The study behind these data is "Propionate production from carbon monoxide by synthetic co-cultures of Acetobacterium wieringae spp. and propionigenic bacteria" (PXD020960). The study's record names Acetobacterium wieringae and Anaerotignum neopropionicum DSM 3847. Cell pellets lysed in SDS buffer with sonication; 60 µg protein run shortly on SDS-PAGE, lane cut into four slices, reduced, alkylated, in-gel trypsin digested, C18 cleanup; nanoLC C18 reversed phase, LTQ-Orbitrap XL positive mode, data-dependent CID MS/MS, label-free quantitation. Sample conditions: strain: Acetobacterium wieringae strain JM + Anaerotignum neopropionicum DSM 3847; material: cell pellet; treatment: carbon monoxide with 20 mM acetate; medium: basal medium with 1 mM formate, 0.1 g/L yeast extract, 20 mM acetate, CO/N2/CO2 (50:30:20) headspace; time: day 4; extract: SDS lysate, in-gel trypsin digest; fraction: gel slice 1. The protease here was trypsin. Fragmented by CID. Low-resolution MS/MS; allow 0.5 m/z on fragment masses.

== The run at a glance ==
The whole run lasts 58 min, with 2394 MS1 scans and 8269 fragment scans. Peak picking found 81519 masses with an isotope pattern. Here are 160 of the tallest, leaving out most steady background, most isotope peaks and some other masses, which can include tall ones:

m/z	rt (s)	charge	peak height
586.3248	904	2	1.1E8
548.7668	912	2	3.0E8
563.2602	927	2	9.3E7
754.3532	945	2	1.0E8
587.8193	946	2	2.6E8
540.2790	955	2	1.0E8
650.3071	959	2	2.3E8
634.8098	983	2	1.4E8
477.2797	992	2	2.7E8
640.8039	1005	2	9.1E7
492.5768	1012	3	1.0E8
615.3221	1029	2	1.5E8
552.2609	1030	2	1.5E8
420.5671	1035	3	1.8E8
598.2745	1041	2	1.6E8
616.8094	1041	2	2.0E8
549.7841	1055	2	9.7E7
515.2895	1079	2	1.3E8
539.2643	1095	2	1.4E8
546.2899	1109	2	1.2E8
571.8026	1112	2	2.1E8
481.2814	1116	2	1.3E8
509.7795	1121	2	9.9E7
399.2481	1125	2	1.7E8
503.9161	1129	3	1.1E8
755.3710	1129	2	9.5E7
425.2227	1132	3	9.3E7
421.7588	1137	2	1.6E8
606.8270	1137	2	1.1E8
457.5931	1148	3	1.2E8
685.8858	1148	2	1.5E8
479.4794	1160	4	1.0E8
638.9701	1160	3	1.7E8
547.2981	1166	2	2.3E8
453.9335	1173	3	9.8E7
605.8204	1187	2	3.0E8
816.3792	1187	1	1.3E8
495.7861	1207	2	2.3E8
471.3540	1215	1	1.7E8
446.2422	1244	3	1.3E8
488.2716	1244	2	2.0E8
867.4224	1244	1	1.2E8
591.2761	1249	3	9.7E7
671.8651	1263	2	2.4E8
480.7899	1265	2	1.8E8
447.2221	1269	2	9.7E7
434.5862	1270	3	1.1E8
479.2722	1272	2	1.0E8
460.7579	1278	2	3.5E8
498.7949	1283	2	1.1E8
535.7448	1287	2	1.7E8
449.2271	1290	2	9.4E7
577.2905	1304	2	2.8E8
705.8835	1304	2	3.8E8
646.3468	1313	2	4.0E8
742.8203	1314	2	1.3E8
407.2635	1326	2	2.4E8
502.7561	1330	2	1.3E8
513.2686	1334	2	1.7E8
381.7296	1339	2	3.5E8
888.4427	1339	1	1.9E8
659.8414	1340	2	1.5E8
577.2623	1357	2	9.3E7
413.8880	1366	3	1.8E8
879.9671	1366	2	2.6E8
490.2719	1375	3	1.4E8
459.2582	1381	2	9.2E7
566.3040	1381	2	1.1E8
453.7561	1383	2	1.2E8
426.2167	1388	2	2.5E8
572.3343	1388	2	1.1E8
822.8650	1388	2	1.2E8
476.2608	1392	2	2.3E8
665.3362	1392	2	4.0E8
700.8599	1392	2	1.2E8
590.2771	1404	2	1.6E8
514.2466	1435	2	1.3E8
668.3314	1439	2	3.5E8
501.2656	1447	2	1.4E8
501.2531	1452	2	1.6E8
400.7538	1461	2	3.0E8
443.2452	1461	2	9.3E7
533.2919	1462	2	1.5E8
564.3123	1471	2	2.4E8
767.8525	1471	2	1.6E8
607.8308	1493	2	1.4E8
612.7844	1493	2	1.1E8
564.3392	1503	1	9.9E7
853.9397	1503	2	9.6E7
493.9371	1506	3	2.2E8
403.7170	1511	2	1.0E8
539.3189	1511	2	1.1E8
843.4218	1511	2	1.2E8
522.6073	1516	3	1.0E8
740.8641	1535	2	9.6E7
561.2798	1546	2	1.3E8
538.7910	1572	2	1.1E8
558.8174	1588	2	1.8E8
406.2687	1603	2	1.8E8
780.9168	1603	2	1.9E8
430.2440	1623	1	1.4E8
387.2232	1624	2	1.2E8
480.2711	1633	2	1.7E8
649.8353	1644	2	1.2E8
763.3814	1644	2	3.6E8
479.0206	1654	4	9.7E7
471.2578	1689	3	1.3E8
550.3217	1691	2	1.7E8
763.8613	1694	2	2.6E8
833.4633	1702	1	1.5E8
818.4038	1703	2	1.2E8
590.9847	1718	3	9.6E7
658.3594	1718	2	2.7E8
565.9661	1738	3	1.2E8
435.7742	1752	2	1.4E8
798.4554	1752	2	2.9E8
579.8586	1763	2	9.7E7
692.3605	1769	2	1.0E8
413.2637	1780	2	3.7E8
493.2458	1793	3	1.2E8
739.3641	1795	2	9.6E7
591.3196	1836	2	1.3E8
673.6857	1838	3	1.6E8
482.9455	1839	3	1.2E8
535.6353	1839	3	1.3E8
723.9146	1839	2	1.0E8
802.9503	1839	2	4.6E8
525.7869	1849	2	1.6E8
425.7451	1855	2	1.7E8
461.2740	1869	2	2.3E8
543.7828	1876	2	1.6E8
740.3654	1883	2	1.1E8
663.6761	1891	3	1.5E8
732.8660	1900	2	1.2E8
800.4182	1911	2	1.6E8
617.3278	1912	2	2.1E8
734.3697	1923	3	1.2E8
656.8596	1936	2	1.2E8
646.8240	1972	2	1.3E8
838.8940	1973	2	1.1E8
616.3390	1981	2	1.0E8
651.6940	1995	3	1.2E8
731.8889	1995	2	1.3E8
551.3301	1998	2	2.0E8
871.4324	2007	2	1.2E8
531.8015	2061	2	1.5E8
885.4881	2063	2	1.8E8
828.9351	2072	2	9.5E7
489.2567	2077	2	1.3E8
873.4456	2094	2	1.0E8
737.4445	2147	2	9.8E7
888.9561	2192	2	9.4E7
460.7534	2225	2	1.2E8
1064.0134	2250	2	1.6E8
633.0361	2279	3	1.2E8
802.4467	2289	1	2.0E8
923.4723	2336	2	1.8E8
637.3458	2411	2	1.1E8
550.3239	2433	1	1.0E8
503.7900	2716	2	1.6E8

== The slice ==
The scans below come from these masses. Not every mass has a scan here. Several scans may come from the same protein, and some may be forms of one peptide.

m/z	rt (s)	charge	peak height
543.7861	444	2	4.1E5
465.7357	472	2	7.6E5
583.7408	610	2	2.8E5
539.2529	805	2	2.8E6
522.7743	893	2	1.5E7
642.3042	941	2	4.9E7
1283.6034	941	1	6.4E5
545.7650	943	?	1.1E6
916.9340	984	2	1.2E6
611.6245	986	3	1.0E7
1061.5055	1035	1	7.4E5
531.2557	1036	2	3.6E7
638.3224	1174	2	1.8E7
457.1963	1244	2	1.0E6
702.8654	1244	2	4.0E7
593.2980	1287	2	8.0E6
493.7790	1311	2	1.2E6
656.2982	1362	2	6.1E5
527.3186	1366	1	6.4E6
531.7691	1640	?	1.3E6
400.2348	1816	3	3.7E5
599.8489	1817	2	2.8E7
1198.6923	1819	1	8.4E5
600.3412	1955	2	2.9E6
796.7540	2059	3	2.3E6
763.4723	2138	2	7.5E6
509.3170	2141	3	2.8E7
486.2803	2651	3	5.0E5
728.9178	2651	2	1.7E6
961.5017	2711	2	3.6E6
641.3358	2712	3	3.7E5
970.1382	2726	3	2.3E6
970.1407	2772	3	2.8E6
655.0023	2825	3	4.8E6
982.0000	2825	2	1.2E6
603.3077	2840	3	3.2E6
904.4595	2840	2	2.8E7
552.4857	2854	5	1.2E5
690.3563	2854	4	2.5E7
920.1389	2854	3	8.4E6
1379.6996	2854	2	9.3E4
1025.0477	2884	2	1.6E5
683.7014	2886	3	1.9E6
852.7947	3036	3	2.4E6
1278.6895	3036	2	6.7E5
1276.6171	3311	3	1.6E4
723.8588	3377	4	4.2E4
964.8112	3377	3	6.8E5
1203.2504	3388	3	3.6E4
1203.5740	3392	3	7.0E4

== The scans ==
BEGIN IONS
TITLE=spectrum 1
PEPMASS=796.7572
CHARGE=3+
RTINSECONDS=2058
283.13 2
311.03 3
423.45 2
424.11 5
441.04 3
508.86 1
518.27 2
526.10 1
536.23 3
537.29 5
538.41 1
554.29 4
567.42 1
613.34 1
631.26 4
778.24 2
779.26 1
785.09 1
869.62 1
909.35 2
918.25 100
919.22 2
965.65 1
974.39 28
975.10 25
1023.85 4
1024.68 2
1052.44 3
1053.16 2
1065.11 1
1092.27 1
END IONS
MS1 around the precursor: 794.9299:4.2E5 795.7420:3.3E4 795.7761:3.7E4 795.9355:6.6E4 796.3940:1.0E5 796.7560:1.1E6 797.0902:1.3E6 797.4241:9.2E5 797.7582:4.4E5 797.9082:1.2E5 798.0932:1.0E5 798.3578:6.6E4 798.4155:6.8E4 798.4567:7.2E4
Peak labels:
918.25 → y16^2+
974.39 → y17^2+
537.29 → b6-17
424.11 → b5-17
554.29 → b6
1023.85 → y18^2+
536.23 → b6-18
1052.44 → y19^2+
441.04 → b5
538.41 → b6-17 M+1
Proposed peptides:
#1 IGNGVIPPPITTEYKGDFNDLK (prob. 0.90)

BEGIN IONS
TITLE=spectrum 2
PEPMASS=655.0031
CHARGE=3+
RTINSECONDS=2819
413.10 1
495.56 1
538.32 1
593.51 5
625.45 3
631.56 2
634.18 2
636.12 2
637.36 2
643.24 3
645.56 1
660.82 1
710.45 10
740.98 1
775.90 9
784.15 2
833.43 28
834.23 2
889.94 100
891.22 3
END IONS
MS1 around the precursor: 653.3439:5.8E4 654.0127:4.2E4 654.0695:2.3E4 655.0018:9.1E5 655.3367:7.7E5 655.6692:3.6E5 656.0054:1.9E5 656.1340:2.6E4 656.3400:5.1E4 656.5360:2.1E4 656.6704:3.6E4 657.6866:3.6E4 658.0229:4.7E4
Peak labels:
889.94 → y16^2+
833.43 → y15^2+
710.45 → y13^2+
775.90 → y14^2+
643.24 → b6
Proposed peptides:
#1 ALLDMVAEMNAVSDDIKK (prob. 0.90)

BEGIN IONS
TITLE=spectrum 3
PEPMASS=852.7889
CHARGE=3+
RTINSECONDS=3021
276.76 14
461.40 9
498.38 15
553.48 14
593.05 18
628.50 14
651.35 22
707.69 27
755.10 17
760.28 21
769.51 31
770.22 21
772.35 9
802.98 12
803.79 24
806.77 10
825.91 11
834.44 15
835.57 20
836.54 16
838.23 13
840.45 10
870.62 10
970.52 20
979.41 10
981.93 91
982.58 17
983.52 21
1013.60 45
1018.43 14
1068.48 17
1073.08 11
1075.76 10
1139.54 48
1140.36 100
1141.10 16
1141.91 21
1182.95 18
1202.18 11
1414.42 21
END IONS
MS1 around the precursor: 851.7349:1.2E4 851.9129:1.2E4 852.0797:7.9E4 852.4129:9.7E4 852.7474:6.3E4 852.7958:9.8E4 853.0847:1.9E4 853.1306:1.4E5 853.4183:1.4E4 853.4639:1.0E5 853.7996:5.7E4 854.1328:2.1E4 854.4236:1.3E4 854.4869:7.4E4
Peak labels:
1013.60 → y10
651.35 → b12^2+
628.50 → y12^2+
1075.76 → b21-18^2+
772.35 → b14^2+
Proposed peptides:
#1 VVEGFNQTLDVVIEPINAASATLR (prob. 0.60)
#2 something else (prob. 0.40)

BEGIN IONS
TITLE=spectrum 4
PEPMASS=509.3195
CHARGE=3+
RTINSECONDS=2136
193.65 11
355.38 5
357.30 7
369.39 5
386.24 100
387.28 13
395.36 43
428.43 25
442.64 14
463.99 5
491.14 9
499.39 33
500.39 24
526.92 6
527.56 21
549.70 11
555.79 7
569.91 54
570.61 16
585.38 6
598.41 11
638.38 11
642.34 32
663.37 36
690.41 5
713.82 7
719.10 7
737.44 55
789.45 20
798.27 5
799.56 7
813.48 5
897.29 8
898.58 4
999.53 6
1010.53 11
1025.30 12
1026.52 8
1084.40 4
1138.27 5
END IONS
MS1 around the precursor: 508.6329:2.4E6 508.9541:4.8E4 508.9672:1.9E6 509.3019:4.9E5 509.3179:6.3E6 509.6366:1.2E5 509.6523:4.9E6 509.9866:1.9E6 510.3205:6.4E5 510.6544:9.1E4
Peak labels:
386.24 → y7-18^2+
737.44 → b7
395.36 → y7^2+
663.37 → y12^2+
642.34 → y6
428.43 → y4
527.56 → y5
789.45 → y7
442.64 → b8^2+ or y12^3+
638.38 → b6
549.70 → b10^2+
357.30 → y3
713.82 → y13^2+
999.53 → b9
585.38 → b11^2+
369.39 → b7^2+
690.41 → b13^2+
Proposed peptides:
#1 VTLKPVVFDVAPIK (prob. 0.99)

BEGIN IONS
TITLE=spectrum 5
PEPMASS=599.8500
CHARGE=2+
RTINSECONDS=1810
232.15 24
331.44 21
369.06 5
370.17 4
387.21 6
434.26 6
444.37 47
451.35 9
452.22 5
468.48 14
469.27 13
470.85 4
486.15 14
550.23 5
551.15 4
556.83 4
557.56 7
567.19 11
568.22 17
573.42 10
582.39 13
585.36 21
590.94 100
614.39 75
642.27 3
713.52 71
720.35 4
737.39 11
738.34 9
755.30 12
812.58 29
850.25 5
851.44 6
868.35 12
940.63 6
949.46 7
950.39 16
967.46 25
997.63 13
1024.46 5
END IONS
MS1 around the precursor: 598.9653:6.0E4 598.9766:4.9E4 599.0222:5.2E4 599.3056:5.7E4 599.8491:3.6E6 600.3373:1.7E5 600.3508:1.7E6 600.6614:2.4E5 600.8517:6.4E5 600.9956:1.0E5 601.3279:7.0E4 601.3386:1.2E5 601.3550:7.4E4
Peak labels:
590.94 → p-18^2+
614.39 → y6
713.52 → y7
444.37 → y4
812.58 → y8
967.46 → b10
232.15 → y2
585.36 → b6
331.44 → y3
568.22 → b6-17
486.15 → b5
997.63 → y10
868.35 → b9
755.30 → b8
737.39 → b8-18
567.19 → b6-18
557.56 → y5
949.46 → b10-18
940.63 → y9
851.44 → b9-17
387.21 → b4
369.06 → b4-18
1024.46 → b11
470.85 → y9^2+
642.27 → b7
Proposed peptides:
#1 SNGQVVGLLVGR (prob. 0.99)

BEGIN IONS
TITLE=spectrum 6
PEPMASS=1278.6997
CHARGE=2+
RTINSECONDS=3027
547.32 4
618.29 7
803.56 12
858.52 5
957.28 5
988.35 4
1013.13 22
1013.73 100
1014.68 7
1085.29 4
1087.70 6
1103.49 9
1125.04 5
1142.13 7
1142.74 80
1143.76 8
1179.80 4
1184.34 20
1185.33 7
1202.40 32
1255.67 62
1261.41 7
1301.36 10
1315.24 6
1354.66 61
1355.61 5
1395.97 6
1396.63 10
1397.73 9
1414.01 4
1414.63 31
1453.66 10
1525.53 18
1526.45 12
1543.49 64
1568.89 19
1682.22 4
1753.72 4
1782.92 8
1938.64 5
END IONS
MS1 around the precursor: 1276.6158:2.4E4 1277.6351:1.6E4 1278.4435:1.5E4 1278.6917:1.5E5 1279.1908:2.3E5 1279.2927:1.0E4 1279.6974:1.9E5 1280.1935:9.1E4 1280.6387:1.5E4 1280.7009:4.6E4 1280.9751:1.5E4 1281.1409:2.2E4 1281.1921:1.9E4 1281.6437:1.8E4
Peak labels:
1013.73 → y10
1142.74 → y11
1543.49 → b14
1255.67 → y12
1354.66 → y13
1202.40 → b11
1414.63 → b13
1013.13 → y19^2+
1184.34 → b11-18
1568.89 → y15
1525.53 → b14-18
1526.45 → b14-18 M+1
803.56 → y8
1396.63 → b13-18
1301.36 → b12
1453.66 → y14
1103.49 → b10
1782.92 → y17
1143.76 → y11 M+1
1185.33 → b11-18 M+1
1014.68 → y10 M+1
1355.61 → y13 M+1
858.52 → b8-17
988.35 → b9
1179.80 → y22^2+
1753.72 → b16
547.32 → y5
1085.29 → b10-18
Proposed peptides:
#1 VVEGFNQTLDVVIEPINAASATLR (prob. 0.90)

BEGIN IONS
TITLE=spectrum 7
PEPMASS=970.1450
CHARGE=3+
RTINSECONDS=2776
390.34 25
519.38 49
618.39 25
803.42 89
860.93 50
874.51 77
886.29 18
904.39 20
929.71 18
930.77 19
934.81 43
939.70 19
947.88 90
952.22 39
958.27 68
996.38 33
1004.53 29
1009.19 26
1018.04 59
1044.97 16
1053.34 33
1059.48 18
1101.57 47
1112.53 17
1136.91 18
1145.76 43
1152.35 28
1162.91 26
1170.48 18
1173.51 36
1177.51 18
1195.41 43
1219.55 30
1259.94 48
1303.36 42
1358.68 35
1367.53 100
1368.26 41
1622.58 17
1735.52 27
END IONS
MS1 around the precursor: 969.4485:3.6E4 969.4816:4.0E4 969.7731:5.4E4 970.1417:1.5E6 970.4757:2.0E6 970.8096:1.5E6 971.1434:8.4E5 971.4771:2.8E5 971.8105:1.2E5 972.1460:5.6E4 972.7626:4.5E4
Peak labels:
1367.53 → b28^2+
947.88 → y19^2+
803.42 → y8
874.51 → y9
1018.04 → b20^2+
860.93 → y17^2+
519.38 → y5
1259.94 → b25^2+
1101.57 → b11
1145.76 → b23^2+
1195.41 → b24^2+
1303.36 → b26^2+ or y26-18^2+
1173.51 → y12
1358.68 → b28-18^2+
1053.34 → b21^2+
1219.55 → y24^2+
1004.53 → y20^2+
1162.91 → y23^2+
1009.19 → b20-18^2+
618.39 → y6
390.34 → y4
904.39 → y18^2+
1170.48 → b12-18
1059.48 → y11
1136.91 → b23-18^2+
1112.53 → y22^2+
1622.58 → b16
1044.97 → b21-18^2+ or b21-17^2+
Proposed peptides:
#1 TALNAITESLSSTM[Oxidation]ADINNAAGQVESGAR (prob. 0.90)

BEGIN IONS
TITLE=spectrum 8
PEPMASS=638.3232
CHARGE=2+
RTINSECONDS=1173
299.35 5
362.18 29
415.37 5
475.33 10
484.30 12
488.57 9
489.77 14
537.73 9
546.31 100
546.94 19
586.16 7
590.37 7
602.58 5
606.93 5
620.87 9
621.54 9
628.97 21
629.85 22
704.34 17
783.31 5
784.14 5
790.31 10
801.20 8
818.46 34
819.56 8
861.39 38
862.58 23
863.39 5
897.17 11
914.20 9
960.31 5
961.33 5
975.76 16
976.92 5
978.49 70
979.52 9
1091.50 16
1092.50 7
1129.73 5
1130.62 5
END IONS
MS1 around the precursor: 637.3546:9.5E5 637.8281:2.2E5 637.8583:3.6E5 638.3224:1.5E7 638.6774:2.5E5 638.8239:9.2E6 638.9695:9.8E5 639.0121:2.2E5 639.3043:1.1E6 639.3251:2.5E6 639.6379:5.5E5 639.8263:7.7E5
Peak labels:
546.31 → y9^2+
978.49 → y8
818.46 → y7
362.18 → y3
704.34 → y6
1091.50 → y9
489.77 → y8^2+
475.33 → y4
979.52 → y8 M+1
914.20 → b8
819.56 → y7 M+1
801.20 → b7
1092.50 → y9 M+1
590.37 → y5
784.14 → b7-17
960.31 → y8-18
1129.73 → b10
783.31 → b7-18
Proposed peptides:
#1 ALLC[Carbamidomethyl]NNDLSQK (prob. 0.99)

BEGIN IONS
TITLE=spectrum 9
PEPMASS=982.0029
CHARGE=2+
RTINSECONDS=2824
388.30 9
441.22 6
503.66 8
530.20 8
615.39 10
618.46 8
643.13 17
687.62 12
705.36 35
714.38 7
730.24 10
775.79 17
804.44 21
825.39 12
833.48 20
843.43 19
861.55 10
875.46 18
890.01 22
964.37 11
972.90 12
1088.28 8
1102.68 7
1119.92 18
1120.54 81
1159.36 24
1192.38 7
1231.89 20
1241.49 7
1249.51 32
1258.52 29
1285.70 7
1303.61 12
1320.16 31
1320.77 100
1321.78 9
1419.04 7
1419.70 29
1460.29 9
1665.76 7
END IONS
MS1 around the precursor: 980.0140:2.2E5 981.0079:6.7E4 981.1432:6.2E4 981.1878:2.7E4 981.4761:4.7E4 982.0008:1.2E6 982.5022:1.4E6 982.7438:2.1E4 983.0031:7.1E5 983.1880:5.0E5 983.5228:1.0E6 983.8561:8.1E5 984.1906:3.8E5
Same neutral mass as scan 2, in a different charge state and at about the same time. Recurring here: scan 2's b6, y14^2+, y15^2+ and y16^2+.
Peak labels:
1320.77 → y12
1120.54 → y10
705.36 → y6
1249.51 → y11
1258.52 → b12
1419.70 → y13
890.01 → y16^2+
804.44 → y7
833.48 → y15^2+
843.43 → b8
875.46 → y8
643.13 → b6
775.79 → y14^2+
1303.61 → y12-17
972.90 → p-18^2+
825.39 → b8-18
615.39 → a6
1321.78 → y12 M+1
388.30 → y3
618.46 → y5
1665.76 → y15
1241.49 → b12-17
714.38 → b7
1102.68 → y10-18
Proposed peptides:
#1 ALLDMVAEMNAVSDDIKK (prob. 0.99)

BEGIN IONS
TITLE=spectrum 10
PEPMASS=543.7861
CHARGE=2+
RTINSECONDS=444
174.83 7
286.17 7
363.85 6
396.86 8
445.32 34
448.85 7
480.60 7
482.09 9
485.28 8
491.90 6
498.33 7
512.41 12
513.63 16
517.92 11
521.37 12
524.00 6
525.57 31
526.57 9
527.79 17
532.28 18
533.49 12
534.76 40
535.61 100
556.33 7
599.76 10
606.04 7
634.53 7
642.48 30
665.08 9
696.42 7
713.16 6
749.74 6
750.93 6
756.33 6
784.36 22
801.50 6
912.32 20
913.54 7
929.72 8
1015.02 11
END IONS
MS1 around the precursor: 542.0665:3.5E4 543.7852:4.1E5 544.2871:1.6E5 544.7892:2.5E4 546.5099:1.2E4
Peak labels:
534.76 → p-18^2+
445.32 → y4
642.48 → b5
784.36 → b7
912.32 → b8
485.28 → a4
696.42 → b6-17
556.33 → y5-18
801.50 → y7
Proposed peptides:
#1 REQVEAAQR (prob. 0.85)
#2 something else (prob. 0.15)

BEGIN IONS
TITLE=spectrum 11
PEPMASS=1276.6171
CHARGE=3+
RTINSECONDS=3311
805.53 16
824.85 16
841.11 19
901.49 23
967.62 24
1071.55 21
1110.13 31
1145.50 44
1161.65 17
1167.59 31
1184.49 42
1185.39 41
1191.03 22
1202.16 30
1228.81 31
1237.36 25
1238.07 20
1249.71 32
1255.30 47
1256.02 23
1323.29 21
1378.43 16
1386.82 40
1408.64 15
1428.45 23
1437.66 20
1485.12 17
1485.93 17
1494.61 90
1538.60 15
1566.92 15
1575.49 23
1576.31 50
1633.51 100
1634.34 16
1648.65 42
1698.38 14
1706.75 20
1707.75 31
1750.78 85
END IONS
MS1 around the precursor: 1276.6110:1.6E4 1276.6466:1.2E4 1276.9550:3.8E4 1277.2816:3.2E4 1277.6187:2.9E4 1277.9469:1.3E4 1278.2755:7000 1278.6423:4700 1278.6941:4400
Peak labels:
1633.51 → y31^2+
1494.61 → y29^2+
1750.78 → y33^2+
1145.50 → y22^2+
1184.49 → y11 or b11
1648.65 → y15
1386.82 → y27^2+
1110.13 → y21^2+
1202.16 → y23^2+
1237.36 → y24^2+
967.62 → y18^2+
1256.02 → b25-18^2+
1575.49 → y30^2+
901.49 → y8
1428.45 → y13 or y28-18^2+
1191.03 → y34^3+
1071.55 → y10
1437.66 → y28^2+
1706.75 → y32^2+
841.11 → b8 or b17^2+
805.53 → b16^2+
824.85 → y15^2+
1408.64 → b14-17
1538.60 → b15
1566.92 → y30-18^2+
Proposed peptides:
#1 SGIASM[Oxidation]DYNTQVAALAADVTALGYEDIAVM[Oxidation]NLDGHAK (prob. 0.90)

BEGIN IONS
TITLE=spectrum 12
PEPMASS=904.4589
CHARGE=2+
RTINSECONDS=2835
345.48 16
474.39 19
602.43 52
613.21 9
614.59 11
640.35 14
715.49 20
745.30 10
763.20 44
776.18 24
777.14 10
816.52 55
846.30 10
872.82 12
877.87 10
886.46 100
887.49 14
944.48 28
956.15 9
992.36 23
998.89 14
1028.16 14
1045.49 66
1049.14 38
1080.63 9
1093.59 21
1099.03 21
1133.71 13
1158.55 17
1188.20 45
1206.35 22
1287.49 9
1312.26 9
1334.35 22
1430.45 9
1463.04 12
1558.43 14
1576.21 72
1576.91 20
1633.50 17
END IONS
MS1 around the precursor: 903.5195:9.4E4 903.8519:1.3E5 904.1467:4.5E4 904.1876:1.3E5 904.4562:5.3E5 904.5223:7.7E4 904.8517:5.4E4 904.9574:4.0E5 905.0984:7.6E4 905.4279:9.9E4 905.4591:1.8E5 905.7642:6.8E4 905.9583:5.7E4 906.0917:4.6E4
Peak labels:
1045.49 → y9
816.52 → y7
602.43 → y5
763.20 → b6
944.48 → y8
992.36 → b8
1206.35 → b10
1093.59 → b9
715.49 → y6
1576.91 → b13
474.39 → y4
1158.55 → y10
846.30 → b7-18
745.30 → b6-18
1287.49 → y11
Proposed peptides:
#1 EYVEEITQTLQELGR (prob. 0.99)

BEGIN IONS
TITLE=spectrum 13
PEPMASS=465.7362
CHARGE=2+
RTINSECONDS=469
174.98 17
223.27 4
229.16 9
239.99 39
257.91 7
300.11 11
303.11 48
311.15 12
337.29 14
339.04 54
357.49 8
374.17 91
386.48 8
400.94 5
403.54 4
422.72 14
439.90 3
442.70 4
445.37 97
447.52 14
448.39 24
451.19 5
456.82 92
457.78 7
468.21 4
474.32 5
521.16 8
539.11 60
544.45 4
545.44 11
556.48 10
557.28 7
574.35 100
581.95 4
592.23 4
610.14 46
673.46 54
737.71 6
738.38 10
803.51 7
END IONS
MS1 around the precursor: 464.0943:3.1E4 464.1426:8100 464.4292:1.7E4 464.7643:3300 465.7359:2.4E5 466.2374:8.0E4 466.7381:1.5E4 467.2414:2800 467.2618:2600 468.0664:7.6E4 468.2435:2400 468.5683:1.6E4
Peak labels:
574.35 → y5
445.37 → y4
456.82 → p-18^2+
374.17 → y3
673.46 → y6
303.11 → y2
239.99 → b2-18
174.98 → y1
337.29 → y6^2+
738.38 → b7-18
468.21 → b4-18
223.27 → y4^2+
Proposed peptides:
#1 EQVEAAQR (prob. 0.99)

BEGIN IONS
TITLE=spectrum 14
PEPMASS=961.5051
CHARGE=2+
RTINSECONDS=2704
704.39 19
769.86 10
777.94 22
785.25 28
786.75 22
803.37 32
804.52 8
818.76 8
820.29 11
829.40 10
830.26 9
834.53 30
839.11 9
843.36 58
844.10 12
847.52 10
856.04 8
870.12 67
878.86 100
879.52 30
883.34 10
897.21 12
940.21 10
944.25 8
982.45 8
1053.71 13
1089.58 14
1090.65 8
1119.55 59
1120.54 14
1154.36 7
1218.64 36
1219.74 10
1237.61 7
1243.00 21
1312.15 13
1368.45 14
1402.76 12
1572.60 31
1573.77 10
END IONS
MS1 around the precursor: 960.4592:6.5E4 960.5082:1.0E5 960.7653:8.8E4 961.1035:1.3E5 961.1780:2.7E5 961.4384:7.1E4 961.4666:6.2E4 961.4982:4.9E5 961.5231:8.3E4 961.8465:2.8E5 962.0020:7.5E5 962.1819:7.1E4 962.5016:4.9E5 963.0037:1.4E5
Peak labels:
878.86 → b17^2+
1119.55 → y10
843.36 → b16^2+
1218.64 → y11
803.37 → b8
704.39 → b7
1120.54 → y10 M+1
1402.76 → y13
1219.74 → y11 M+1
804.52 → b8 M+1
Proposed peptides:
#1 GDFTVAIVPQSDKDVLAF (prob. 0.90)

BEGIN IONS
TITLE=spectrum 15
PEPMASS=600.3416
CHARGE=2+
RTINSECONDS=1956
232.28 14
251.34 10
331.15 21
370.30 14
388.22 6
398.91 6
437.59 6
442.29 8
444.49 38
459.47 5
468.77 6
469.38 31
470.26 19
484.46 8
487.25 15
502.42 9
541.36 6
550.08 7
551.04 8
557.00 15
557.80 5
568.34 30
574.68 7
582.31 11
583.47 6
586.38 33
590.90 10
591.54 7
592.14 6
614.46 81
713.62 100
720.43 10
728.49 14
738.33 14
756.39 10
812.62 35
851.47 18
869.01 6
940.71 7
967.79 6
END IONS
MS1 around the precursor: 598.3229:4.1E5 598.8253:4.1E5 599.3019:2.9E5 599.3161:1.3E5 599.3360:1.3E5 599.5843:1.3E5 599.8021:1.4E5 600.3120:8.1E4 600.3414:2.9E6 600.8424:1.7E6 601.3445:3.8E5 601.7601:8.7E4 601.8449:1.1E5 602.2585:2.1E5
Against scan 5, the neutral mass is about 0.98 Da heavier. The peaks in common include that scan's y2, y3, y4, y6, y7, y8 and y9.
Peak labels:
713.62 → y7
614.46 → y6
444.49 → y4
812.62 → y8
586.38 → b6
469.38 → b5-18
568.34 → b6-18
331.15 → y3
851.47 → b9-18
557.00 → y11^2+
487.25 → b5
370.30 → b4-18
232.28 → y2
738.33 → b8-18
728.49 → a8
756.39 → b8
591.54 → p-18^2+
940.71 → y9
388.22 → b4
459.47 → a5
Proposed peptides:
#1 SN[Deamidated]GQVVGLLVGR (prob. 0.95)

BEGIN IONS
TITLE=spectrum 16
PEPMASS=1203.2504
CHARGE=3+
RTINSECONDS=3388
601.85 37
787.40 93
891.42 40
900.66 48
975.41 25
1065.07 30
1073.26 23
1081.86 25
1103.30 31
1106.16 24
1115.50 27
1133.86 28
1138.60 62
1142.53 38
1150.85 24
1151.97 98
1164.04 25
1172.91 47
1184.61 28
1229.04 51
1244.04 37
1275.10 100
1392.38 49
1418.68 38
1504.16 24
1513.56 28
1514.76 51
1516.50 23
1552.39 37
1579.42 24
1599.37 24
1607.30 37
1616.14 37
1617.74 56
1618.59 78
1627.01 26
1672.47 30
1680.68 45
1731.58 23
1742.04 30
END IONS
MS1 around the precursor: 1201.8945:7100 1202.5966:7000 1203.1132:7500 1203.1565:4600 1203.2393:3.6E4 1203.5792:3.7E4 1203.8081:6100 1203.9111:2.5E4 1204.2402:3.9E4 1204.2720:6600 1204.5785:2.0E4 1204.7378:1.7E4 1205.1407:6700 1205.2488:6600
Peak labels:
1151.97 → b23^2+
1138.60 → y21^2+
1229.04 → b25-18^2+
1680.68 → b33^2+
1418.68 → y13
1142.53 → b12-18
1552.39 → b31^2+
1607.30 → b32-18^2+
1616.14 → b32^2+
1103.30 → b11
1133.86 → y10
1115.50 → y10-18
975.41 → b10
1731.58 → b34^2+ or y34-18^2+
Proposed peptides:
#1 QISDGGQAM[Oxidation]AQGATEQASAIQ[Deamidated]ELTASIDEIAQETK (prob. 0.20)
#2 QISDGGQAM[Oxidation]AQGATEQ[Deamidated]ASAIQELTASIDEIAQETK (prob. 0.15)
#3 QISDGGQAM[Oxidation]AQGATEQASAIQELTASIDEIAQETK as its M+1 isotope (prob. 0.15)
#4 something else (prob. 0.50)

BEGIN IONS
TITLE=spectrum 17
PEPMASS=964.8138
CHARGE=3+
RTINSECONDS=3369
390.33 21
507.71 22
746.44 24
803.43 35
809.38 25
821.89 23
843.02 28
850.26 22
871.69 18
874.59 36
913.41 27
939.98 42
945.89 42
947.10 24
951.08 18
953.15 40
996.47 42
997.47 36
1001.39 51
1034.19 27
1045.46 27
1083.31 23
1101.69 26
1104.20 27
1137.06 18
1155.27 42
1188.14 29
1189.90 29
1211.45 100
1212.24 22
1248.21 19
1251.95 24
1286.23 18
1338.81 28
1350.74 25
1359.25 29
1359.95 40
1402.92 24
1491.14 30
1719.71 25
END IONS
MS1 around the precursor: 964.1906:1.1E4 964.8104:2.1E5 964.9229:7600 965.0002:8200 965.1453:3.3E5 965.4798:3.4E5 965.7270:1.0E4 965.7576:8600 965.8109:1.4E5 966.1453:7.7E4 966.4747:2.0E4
Relative to scan 7, this peptide measures about 15.99 Da lighter. Shared peaks include that scan's b11, y4, y8 and y9. Moved by the same mass, divided by the ion's charge: that scan's b21^2+ to 1045.46, b25^2+ to 1251.95, b28^2+ to 1359.95, y19^2+ to 939.98, y20^2+ to 996.47.
Peak labels:
1211.45 → y24^2+
1001.39 → b20-18^2+
1155.27 → y23^2+
996.47 → y20^2+
939.98 → y19^2+
1359.95 → b28^2+
874.59 → y9
803.43 → y8
1045.46 → b21^2+
1101.69 → b11
1719.71 → b17
1350.74 → b28-18^2+
1251.95 → b25^2+
746.44 → y7
390.33 → y4
Proposed peptides:
#1 TALNAITESLSSTMADINNAAGQVESGAR (prob. 0.90)

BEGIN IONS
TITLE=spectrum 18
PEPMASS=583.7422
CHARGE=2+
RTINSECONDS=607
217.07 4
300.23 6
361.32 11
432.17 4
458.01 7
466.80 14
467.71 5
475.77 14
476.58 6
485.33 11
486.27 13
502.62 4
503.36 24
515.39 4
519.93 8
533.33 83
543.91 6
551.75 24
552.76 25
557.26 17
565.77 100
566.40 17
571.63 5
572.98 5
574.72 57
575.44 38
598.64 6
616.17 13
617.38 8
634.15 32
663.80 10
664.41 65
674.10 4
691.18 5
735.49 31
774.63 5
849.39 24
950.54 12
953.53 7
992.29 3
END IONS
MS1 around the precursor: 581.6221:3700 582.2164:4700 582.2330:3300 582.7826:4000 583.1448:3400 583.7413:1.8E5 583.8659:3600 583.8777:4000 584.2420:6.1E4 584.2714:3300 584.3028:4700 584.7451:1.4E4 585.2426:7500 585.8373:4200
Peak labels:
533.33 → y5
664.41 → y6
574.72 → p-18^2+
634.15 → b6
735.49 → y7
503.36 → b5
849.39 → y8
475.77 → y9^2+
466.80 → y9-18^2+
616.17 → b6-18
486.27 → b5-17
950.54 → y9
485.33 → b5-18
361.32 → y3
300.23 → b3-18
691.18 → b7
515.39 → y5-18
217.07 → b2
432.17 → b4
992.29 → b10
Proposed peptides:
#1 DTTNAMGDGER (prob. 0.99)

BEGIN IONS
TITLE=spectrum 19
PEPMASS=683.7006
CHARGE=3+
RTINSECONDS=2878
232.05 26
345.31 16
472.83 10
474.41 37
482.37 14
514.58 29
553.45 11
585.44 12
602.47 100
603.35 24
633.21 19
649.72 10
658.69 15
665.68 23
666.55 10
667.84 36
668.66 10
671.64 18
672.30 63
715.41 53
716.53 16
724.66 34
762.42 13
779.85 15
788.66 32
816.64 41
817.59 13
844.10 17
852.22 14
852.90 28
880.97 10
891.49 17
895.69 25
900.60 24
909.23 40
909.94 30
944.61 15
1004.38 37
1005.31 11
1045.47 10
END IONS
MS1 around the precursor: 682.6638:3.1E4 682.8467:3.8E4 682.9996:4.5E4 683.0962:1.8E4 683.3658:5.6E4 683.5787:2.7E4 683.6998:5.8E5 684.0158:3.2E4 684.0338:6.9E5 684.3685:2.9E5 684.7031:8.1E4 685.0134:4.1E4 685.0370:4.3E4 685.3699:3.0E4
Against scan 12, the neutral mass is about 241.18 Da heavier. Recurring here: scan 12's y4, y5, y6, y7, y8 and y9. Moved by the same mass: that scan's b6 to 1004.38 (b8 here).
Peak labels:
602.47 → y5
715.41 → y6
816.64 → y7
909.23 → b15^2+
1004.38 → b8
474.41 → y4
667.84 → b11^2+
724.66 → b12^2+
788.66 → b13^2+
852.90 → b14^2+
232.05 → y2
895.69 → y15-18^2+
900.60 → b15-18^2+
603.35 → y5 M+1
633.21 → b5
891.49 → b7
844.10 → b14-18^2+
716.53 → y6 M+1
345.31 → y3
944.61 → y8
762.42 → b6
817.59 → y7 M+1
1005.31 → b8 M+1
553.45 → b9^2+
1045.47 → y9
472.83 → y8^2+
Proposed peptides:
#1 LKEYVEEITQTLQELGR (prob. 0.99)

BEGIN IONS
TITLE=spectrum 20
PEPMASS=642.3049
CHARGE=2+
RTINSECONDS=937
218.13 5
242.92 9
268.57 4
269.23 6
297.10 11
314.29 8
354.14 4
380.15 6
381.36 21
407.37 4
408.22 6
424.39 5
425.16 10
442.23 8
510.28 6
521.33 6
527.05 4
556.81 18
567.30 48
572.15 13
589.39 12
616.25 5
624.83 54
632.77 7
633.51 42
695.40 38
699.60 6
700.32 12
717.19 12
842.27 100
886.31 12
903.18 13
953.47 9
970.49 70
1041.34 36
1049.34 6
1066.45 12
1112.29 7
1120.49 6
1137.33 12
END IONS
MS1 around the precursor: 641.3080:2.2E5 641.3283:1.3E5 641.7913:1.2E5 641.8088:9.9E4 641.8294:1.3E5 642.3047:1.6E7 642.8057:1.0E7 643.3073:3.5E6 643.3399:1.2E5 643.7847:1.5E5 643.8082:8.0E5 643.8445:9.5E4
Peak labels:
842.27 → y7
970.49 → y8
567.30 → y5
633.51 → p-18^2+
695.40 → y6
1041.34 → y9
381.36 → y3
556.81 → y10^2+
572.15 → b6-17
903.18 → b9
717.19 → b7
589.39 → b6
886.31 → b9-17
1066.45 → b10
1137.33 → b11
700.32 → b7-17
297.10 → b4-17
425.16 → b5-17
953.47 → y8-17
242.92 → b3
314.29 → b4
442.23 → b5
521.33 → y9^2+
510.28 → y4
1120.49 → b11-17
1049.34 → b10-17
424.39 → b5-18
218.13 → y2
Proposed peptides:
#1 GNAAQFQGEYAK (prob. 0.99)

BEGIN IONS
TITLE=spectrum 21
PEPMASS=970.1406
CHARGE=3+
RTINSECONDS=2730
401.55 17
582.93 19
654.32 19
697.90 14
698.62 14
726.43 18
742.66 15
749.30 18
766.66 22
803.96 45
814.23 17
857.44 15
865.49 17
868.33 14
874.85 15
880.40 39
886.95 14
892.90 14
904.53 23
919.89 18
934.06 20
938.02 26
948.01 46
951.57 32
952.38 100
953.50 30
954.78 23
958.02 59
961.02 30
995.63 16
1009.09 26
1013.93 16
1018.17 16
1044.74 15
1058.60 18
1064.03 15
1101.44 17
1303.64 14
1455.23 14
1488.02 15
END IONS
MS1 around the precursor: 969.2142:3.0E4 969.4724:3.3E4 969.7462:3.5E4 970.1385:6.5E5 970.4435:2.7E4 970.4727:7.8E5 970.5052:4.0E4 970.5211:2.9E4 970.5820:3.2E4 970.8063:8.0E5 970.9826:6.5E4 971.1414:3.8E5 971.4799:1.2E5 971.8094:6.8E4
Same precursor as scan 7. The peaks in common include that scan's b11, b20^2+, y18^2+ and y19^2+.
Peak labels:
948.01 → y19^2+
1009.09 → b20-18^2+
904.53 → y18^2+
814.23 → b8
1101.44 → b11
995.63 → y20-18^2+
1018.17 → b20^2+
1044.74 → b21-18^2+
857.44 → y9-17
868.33 → b17^2+
Proposed peptides:
#1 TALNAITESLSSTM[Oxidation]ADINNAAGQVESGAR (prob. 0.60)
#2 something else (prob. 0.40)

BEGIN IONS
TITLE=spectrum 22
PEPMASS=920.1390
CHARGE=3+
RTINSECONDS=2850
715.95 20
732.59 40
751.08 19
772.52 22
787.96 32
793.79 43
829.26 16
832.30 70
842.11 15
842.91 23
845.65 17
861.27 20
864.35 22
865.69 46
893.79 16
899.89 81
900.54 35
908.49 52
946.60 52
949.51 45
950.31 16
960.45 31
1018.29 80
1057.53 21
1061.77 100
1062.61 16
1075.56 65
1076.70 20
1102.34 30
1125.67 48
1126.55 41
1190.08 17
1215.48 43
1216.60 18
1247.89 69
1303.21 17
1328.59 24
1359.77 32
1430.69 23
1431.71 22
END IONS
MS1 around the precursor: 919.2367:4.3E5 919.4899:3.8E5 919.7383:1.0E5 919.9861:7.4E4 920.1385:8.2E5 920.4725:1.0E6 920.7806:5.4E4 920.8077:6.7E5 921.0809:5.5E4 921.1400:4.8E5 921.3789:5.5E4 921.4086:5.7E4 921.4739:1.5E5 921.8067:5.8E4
Peak labels:
1061.77 → y20^2+
899.89 → y17^2+
1018.29 → y19^2+
832.30 → y24^3+
1247.89 → y24^2+
1075.56 → y9
946.60 → y8
1125.67 → y22^2+
949.51 → y18^2+
793.79 → y23^3+
1215.48 → b12
732.59 → y6
1359.77 → y12
960.45 → b9
1102.34 → b11
1328.59 → b13
1430.69 → y13
842.91 → b17^2+
864.35 → y16^2+
772.52 → y14^2+
1431.71 → y13 M+1
1057.53 → y9-18
1076.70 → y9 M+1
861.27 → b8
715.95 → y13^2+
751.08 → y22^3+
1216.60 → b12 M+1
845.65 → y7
1190.08 → y23^2+
829.26 → y15^2+
Proposed peptides:
#1 YTDEGASHVAAIIAGNLETLNEVSKR (prob. 0.99)

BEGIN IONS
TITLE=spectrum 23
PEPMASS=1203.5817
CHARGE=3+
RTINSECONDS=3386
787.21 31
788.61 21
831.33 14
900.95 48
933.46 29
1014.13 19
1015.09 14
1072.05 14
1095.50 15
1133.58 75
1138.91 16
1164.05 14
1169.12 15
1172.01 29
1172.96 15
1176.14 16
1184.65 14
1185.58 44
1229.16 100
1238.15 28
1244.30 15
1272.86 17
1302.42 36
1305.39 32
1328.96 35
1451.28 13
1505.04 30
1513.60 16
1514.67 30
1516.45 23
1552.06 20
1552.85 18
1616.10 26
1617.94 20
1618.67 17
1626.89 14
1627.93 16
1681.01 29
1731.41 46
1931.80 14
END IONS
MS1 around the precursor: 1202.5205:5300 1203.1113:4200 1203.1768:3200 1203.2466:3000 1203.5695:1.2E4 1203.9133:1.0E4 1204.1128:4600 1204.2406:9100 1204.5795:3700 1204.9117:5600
Peak labels:
1133.58 → y10
900.95 → b19-18^2+
1328.96 → b27-18^2+
1305.39 → y12
933.46 → y8
1616.10 → b32^2+
1516.45 → b30^2+ or y29-18^2+
1552.06 → b31^2+
1931.80 → b20
831.33 → b17^2+
Proposed peptides:
#1 QISDGGQAM[Oxidation]AQGATEQASAIQELTASIDEIAQETK as its M+2 isotope (prob. 0.15)
#2 QISDGGQAM[Oxidation]AQ[Deamidated]GATEQASAIQELTASIDEIAQETK as its M+1 isotope (prob. 0.10)
#3 QISDGGQ[Deamidated]AM[Oxidation]AQGATEQASAIQELTASIDEIAQETK as its M+1 isotope (prob. 0.10)
#4 QISDGGQAM[Oxidation]AQGATEQ[Deamidated]ASAIQELTASIDEIAQETK as its M+1 isotope (prob. 0.10)
#5 something else (prob. 0.55)

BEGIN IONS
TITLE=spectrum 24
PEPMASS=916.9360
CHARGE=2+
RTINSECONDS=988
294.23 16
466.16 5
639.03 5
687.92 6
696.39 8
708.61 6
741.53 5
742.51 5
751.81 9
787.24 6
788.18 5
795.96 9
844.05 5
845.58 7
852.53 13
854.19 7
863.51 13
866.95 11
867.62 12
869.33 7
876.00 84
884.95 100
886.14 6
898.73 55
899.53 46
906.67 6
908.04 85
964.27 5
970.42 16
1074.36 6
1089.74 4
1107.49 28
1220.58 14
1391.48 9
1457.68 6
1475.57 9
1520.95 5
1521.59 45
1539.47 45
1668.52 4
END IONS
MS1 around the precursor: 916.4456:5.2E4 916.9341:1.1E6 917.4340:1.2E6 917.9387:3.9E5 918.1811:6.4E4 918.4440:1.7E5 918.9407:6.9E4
Peak labels:
908.04 → p-18^2+
1521.59 → b14-18
1107.49 → y9
294.23 → y2
970.42 → y8
1220.58 → y10
852.53 → y15^2+
863.51 → b8
1391.48 → y12
751.81 → y13-18^2+ or y13-17^2+
795.96 → y14^2+
696.39 → y12^2+
869.33 → y7
466.16 → y4
Proposed peptides:
#1 ELAQGNLHTQM[Oxidation]QGDFK (prob. 0.99)

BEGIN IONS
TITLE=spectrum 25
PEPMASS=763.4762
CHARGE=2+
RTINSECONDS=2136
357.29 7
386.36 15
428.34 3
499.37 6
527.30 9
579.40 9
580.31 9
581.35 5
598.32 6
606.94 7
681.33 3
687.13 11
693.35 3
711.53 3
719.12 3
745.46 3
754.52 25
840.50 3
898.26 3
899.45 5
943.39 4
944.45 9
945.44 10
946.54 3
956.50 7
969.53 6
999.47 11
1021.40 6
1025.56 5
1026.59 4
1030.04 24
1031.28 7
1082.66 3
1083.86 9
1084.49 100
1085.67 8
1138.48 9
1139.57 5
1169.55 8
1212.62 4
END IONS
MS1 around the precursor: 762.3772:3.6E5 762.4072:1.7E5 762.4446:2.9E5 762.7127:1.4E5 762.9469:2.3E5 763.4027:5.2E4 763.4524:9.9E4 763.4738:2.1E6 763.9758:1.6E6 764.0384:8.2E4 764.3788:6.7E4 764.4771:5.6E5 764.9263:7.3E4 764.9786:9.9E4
Same neutral mass as scan 4, in a different charge state and at about the same time. Shared peaks include scan 4's b9, y3 and y5.
Peak labels:
1084.49 → y10
754.52 → p-18^2+
386.36 → y7-18^2+
999.47 → b9
527.30 → y5
1169.55 → b11
1085.67 → y10 M+1
357.29 → y3
606.94 → y11^2+
969.53 → y9-18
1212.62 → y11
Proposed peptides:
#1 VTLKPVVFDVAPIK (prob. 0.90)

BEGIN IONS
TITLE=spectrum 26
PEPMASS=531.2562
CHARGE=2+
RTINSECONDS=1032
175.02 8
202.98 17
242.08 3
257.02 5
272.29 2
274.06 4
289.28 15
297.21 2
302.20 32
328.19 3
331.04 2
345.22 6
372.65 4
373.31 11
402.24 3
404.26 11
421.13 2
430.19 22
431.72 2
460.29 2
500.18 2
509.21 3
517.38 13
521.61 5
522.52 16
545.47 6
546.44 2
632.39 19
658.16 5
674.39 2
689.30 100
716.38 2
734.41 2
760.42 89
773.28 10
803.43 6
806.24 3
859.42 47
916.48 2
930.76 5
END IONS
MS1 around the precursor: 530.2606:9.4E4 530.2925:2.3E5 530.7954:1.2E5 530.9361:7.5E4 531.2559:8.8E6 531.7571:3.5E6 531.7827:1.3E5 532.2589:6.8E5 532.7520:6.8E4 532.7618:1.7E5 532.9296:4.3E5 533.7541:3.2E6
Peak labels:
689.30 → y6
760.42 → y7
859.42 → y8
302.20 → b3
430.19 → b5
632.39 → y5
202.98 → b2
522.52 → p-18^2+
289.28 → y2
517.38 → y4
404.26 → y3
373.31 → b4
773.28 → b8
175.02 → y1 or a2
545.47 → b6
274.06 → a3
402.24 → a5
546.44 → b6 M+1
Proposed peptides:
#1 MAVAGDLDNR (prob. 0.99)

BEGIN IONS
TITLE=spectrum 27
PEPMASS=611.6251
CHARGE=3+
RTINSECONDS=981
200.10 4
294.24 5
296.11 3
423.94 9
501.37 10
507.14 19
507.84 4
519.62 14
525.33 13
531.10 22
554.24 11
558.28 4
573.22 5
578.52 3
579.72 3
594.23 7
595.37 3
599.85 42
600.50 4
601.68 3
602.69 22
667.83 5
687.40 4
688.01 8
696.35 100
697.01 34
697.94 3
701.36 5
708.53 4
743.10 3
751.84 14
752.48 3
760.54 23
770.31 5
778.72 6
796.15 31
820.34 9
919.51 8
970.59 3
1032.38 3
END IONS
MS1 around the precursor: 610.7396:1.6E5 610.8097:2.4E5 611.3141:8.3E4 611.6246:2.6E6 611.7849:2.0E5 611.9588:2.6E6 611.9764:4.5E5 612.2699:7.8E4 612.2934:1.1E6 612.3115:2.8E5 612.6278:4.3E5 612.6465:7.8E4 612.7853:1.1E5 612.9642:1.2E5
The same neutral mass as scan 24, in a different charge state and at about the same time. Shared peaks include scan 24's y2, y8, y12^2+ and y14^2+.
Peak labels:
696.35 → y12^2+
796.15 → y14^2+
760.54 → y13^2+
531.10 → y14^3+
751.84 → y13-17^2+ or y13-18^2+
554.24 → y9^2+
501.37 → y13-18^3+
594.23 → y5
770.31 → b14^2+
294.24 → y2
667.83 → y11^2+
687.40 → y12-18^2+
970.59 → y8
296.11 → b3-18
Proposed peptides:
#1 ELAQGNLHTQM[Oxidation]QGDFK (prob. 0.99)

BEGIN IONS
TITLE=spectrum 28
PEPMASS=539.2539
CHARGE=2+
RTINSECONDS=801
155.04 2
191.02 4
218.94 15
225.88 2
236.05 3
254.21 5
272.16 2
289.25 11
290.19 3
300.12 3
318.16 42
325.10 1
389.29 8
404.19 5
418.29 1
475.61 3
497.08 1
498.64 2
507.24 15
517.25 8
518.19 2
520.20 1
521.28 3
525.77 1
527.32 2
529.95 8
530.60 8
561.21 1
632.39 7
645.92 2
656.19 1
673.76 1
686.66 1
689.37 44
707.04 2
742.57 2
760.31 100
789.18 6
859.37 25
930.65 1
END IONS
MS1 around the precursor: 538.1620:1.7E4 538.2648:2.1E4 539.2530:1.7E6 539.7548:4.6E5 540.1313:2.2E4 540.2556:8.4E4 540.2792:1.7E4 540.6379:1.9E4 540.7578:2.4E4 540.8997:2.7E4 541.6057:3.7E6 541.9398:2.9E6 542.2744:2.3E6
Against scan 26, this peptide measures about 16.00 Da heavier. The peaks in common include scan 26's y2, y3, y4, y5, y6, y7 and y8. Moved by the same mass: that scan's b2 to 218.94, b3 to 318.16, b4 to 389.29, b8 to 789.18.
Peak labels:
760.31 → y7
689.37 → y6
318.16 → b3
859.37 → y8
218.94 → b2
289.25 → y2
517.25 → y4
389.29 → b4
632.39 → y5
789.18 → b8
404.19 → y3
191.02 → a2
300.12 → b3-18
518.19 → y4 M+1
Proposed peptides:
#1 M[Oxidation]AVAGDLDNR (prob. 0.99)

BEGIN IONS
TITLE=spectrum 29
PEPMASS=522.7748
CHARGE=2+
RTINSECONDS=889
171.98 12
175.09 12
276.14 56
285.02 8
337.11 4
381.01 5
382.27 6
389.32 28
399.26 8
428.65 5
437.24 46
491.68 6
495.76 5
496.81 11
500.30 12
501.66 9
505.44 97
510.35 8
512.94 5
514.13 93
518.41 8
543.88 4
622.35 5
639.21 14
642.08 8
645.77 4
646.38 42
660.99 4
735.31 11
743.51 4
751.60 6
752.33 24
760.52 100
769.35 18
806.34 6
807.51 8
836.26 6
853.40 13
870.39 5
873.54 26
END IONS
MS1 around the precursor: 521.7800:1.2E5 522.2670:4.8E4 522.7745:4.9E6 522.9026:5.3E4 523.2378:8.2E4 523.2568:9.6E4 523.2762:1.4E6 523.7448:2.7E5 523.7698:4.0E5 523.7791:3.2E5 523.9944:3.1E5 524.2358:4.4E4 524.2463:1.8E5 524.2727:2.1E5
Peak labels:
760.52 → y6
514.13 → p-18^2+
276.14 → y2
437.24 → y7^2+
646.38 → y5
389.32 → y3
873.54 → y7
752.33 → b7-17
769.35 → b7
639.21 → b6-17
853.40 → b8-17
171.98 → b2
500.30 → y4-18
175.09 → y1
285.02 → b3
518.41 → y4
510.35 → b5-17
399.26 → b4
382.27 → b4-17
870.39 → b8
743.51 → y6-17
Proposed peptides:
#1 GNLNQEITR (prob. 0.99)

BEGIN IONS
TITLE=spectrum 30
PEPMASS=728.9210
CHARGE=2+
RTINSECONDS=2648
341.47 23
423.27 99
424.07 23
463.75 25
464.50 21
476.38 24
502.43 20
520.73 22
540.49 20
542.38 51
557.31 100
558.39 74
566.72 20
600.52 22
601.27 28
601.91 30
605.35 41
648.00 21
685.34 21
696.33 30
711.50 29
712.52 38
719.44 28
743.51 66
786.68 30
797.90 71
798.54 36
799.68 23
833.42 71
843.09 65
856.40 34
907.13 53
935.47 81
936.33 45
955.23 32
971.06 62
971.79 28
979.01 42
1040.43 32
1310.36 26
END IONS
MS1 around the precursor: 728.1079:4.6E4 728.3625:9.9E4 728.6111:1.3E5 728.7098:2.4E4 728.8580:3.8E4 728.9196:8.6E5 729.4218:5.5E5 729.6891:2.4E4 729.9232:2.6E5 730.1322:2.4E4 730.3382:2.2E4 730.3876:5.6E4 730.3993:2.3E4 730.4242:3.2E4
Peak labels:
743.51 → y7
856.40 → y8
955.23 → b10
696.33 → b7-18
601.27 → b6
464.50 → y9^2+
502.43 → y4
Proposed peptides:
#1 IADETALGLAEILK (prob. 0.90)

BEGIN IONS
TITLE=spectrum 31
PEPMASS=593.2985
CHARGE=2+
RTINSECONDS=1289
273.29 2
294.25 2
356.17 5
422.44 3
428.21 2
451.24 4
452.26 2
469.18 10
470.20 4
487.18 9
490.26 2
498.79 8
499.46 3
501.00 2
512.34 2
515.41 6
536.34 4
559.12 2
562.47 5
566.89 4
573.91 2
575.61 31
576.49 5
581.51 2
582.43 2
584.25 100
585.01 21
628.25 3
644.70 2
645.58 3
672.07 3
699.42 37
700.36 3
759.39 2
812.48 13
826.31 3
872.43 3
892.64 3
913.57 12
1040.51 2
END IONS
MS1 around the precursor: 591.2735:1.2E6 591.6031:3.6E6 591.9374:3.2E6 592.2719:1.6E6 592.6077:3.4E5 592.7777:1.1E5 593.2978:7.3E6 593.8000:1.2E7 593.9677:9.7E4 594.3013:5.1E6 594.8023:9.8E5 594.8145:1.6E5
Peak labels:
584.25 → p-18^2+
699.42 → y6
812.48 → y7
913.57 → y8
469.18 → b5-18
487.18 → b5
356.17 → b4-18
536.34 → y5
422.44 → y4
700.36 → y6 M+1
273.29 → b3
294.25 → y2
Proposed peptides:
#1 GNTTIYNGAFK (prob. 0.99)

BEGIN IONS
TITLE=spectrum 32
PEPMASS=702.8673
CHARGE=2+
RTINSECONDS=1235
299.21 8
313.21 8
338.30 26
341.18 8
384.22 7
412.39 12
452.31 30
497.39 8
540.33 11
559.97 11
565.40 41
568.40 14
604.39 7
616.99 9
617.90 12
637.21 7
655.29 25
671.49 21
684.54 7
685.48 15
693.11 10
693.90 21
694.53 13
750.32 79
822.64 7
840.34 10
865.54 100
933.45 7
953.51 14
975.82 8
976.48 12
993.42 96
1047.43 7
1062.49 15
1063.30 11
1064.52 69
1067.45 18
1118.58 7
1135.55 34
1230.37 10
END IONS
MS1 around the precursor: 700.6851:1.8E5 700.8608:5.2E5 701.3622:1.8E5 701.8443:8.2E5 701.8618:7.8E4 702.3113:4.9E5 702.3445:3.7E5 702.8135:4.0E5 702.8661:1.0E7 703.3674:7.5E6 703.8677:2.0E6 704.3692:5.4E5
Peak labels:
865.54 → y7
993.42 → y8
750.32 → y6
1064.52 → y9
565.40 → y4
1135.55 → y10
452.31 → y3
338.30 → y2
655.29 → b7
693.90 → p-18^2+
1067.45 → b11
568.40 → y10^2+
953.51 → b10
976.48 → y8-17
617.90 → y11^2+
412.39 → b5
540.33 → b6
840.34 → b9
1230.37 → b12
497.39 → y8^2+
341.18 → b4
313.21 → a4
684.54 → a8
1118.58 → y10-17
384.22 → a5
822.64 → b9-18
1047.43 → y9-17
Proposed peptides:
#1 IGVAAQDGQLNYR (prob. 0.99)

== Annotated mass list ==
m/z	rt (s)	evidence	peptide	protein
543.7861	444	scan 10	REQVEAAQR	HAMP domain-containing protein (A0A5D0WIE9)
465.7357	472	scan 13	EQVEAAQR	HAMP domain-containing protein (A0A5D0WIE9)
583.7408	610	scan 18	DTTNAMGDGER	HAMP domain-containing protein (A0A5D0WIE9)
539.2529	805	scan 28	M[Oxidation]AVAGDLDNR	HAMP domain-containing protein (A0A5D0WIE9)
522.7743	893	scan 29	GNLNQEITR	HAMP domain-containing protein (A0A5D0WIE9)
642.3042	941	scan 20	GNAAQFQGEYAK	HAMP domain-containing protein (A0A5D0WIE9)
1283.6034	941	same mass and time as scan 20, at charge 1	GNAAQFQGEYAK	HAMP domain-containing protein (A0A5D0WIE9)
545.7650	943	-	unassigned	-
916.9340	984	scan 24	ELAQGNLHTQM[Oxidation]QGDFK	HAMP domain-containing protein (A0A5D0WIE9)
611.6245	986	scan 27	ELAQGNLHTQM[Oxidation]QGDFK	HAMP domain-containing protein (A0A5D0WIE9)
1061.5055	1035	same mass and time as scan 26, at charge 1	MAVAGDLDNR	HAMP domain-containing protein (A0A5D0WIE9)
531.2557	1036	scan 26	MAVAGDLDNR	HAMP domain-containing protein (A0A5D0WIE9)
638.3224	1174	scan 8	ALLC[Carbamidomethyl]NNDLSQK	HAMP domain-containing protein (A0A5D0WIE9)
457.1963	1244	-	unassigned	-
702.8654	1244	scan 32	IGVAAQDGQLNYR	HAMP domain-containing protein (A0A5D0WIE9)
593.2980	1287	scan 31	GNTTIYNGAFK	HAMP domain-containing protein (A0A5D0WIE9)
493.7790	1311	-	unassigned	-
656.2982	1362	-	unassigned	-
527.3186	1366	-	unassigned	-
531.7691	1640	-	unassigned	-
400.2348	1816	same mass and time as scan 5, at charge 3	SNGQVVGLLVGR	HAMP domain-containing protein (A0A5D0WIE9)
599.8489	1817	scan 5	SNGQVVGLLVGR	HAMP domain-containing protein (A0A5D0WIE9)
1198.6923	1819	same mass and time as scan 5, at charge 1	SNGQVVGLLVGR	HAMP domain-containing protein (A0A5D0WIE9)
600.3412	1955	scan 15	SN[Deamidated]GQVVGLLVGR	HAMP domain-containing protein (A0A5D0WIE9)
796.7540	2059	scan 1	IGNGVIPPPITTEYKGDFNDLK	HAMP domain-containing protein (A0A5D0WIE9)
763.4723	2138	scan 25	VTLKPVVFDVAPIK	HAMP domain-containing protein (A0A5D0WIE9)
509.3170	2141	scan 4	VTLKPVVFDVAPIK	HAMP domain-containing protein (A0A5D0WIE9)
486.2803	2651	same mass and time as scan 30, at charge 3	IADETALGLAEILK	a variant or close relative of HAMP domain-containing protein (A0A5D0WIE9)
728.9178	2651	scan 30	IADETALGLAEILK	a variant or close relative of HAMP domain-containing protein (A0A5D0WIE9)
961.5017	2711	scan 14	GDFTVAIVPQSDKDVLAF	HAMP domain-containing protein (A0A5D0WIE9)
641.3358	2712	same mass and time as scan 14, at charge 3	GDFTVAIVPQSDKDVLAF	HAMP domain-containing protein (A0A5D0WIE9)
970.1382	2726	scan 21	TALNAITESLSSTM[Oxidation]ADINNAAGQVESGAR (uncertain)	HAMP domain-containing protein (A0A5D0WIE9), if the peptide is right
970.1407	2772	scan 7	TALNAITESLSSTM[Oxidation]ADINNAAGQVESGAR	HAMP domain-containing protein (A0A5D0WIE9)
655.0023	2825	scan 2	ALLDMVAEMNAVSDDIKK	HAMP domain-containing protein (A0A5D0WIE9)
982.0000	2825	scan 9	ALLDMVAEMNAVSDDIKK	HAMP domain-containing protein (A0A5D0WIE9)
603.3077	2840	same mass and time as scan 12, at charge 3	EYVEEITQTLQELGR	HAMP domain-containing protein (A0A5D0WIE9)
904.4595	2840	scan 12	EYVEEITQTLQELGR	HAMP domain-containing protein (A0A5D0WIE9)
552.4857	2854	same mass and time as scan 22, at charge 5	YTDEGASHVAAIIAGNLETLNEVSKR	HAMP domain-containing protein (A0A5D0WIE9)
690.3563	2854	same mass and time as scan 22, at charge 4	YTDEGASHVAAIIAGNLETLNEVSKR	HAMP domain-containing protein (A0A5D0WIE9)
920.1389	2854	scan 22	YTDEGASHVAAIIAGNLETLNEVSKR	HAMP domain-containing protein (A0A5D0WIE9)
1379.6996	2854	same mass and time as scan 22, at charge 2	YTDEGASHVAAIIAGNLETLNEVSKR	HAMP domain-containing protein (A0A5D0WIE9)
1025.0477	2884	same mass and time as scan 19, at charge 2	LKEYVEEITQTLQELGR	HAMP domain-containing protein (A0A5D0WIE9)
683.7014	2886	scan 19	LKEYVEEITQTLQELGR	HAMP domain-containing protein (A0A5D0WIE9)
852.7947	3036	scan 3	VVEGFNQTLDVVIEPINAASATLR (uncertain)	HAMP domain-containing protein (A0A5D0WIE9), if the peptide is right
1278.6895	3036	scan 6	VVEGFNQTLDVVIEPINAASATLR	HAMP domain-containing protein (A0A5D0WIE9)
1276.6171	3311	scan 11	SGIASM[Oxidation]DYNTQVAALAADVTALGYEDIAVM[Oxidation]NLDGHAK	HAMP domain-containing protein (A0A5D0WIE9)
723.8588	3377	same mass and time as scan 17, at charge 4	TALNAITESLSSTMADINNAAGQVESGAR	HAMP domain-containing protein (A0A5D0WIE9)
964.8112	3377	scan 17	TALNAITESLSSTMADINNAAGQVESGAR	HAMP domain-containing protein (A0A5D0WIE9)
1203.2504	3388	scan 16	QISDGGQAM[Oxidation]AQGATEQASAIQ[Deamidated]ELTASIDEIAQETK (only a guess)	HAMP domain-containing protein (A0A5D0WIE9), if the peptide is right
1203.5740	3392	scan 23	QISDGGQAM[Oxidation]AQGATEQASAIQELTASIDEIAQETK as its M+2 isotope (only a guess)	HAMP domain-containing protein (A0A5D0WIE9), if the peptide is right

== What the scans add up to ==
- Scans 1, 2, 4, 5, 6, 7, 8, 9, 10, 11, 12, 13, 14, 15, 17, 18, 19, 20, 22, 24, 25, 26, 27, 28, 29, 30, 31 and 32: 22 peptides of HAMP domain-containing protein (FXB42_13780, A0A5D0WIE9) or of its close relatives. Scans 3, 16, 21 and 23 may belong here too.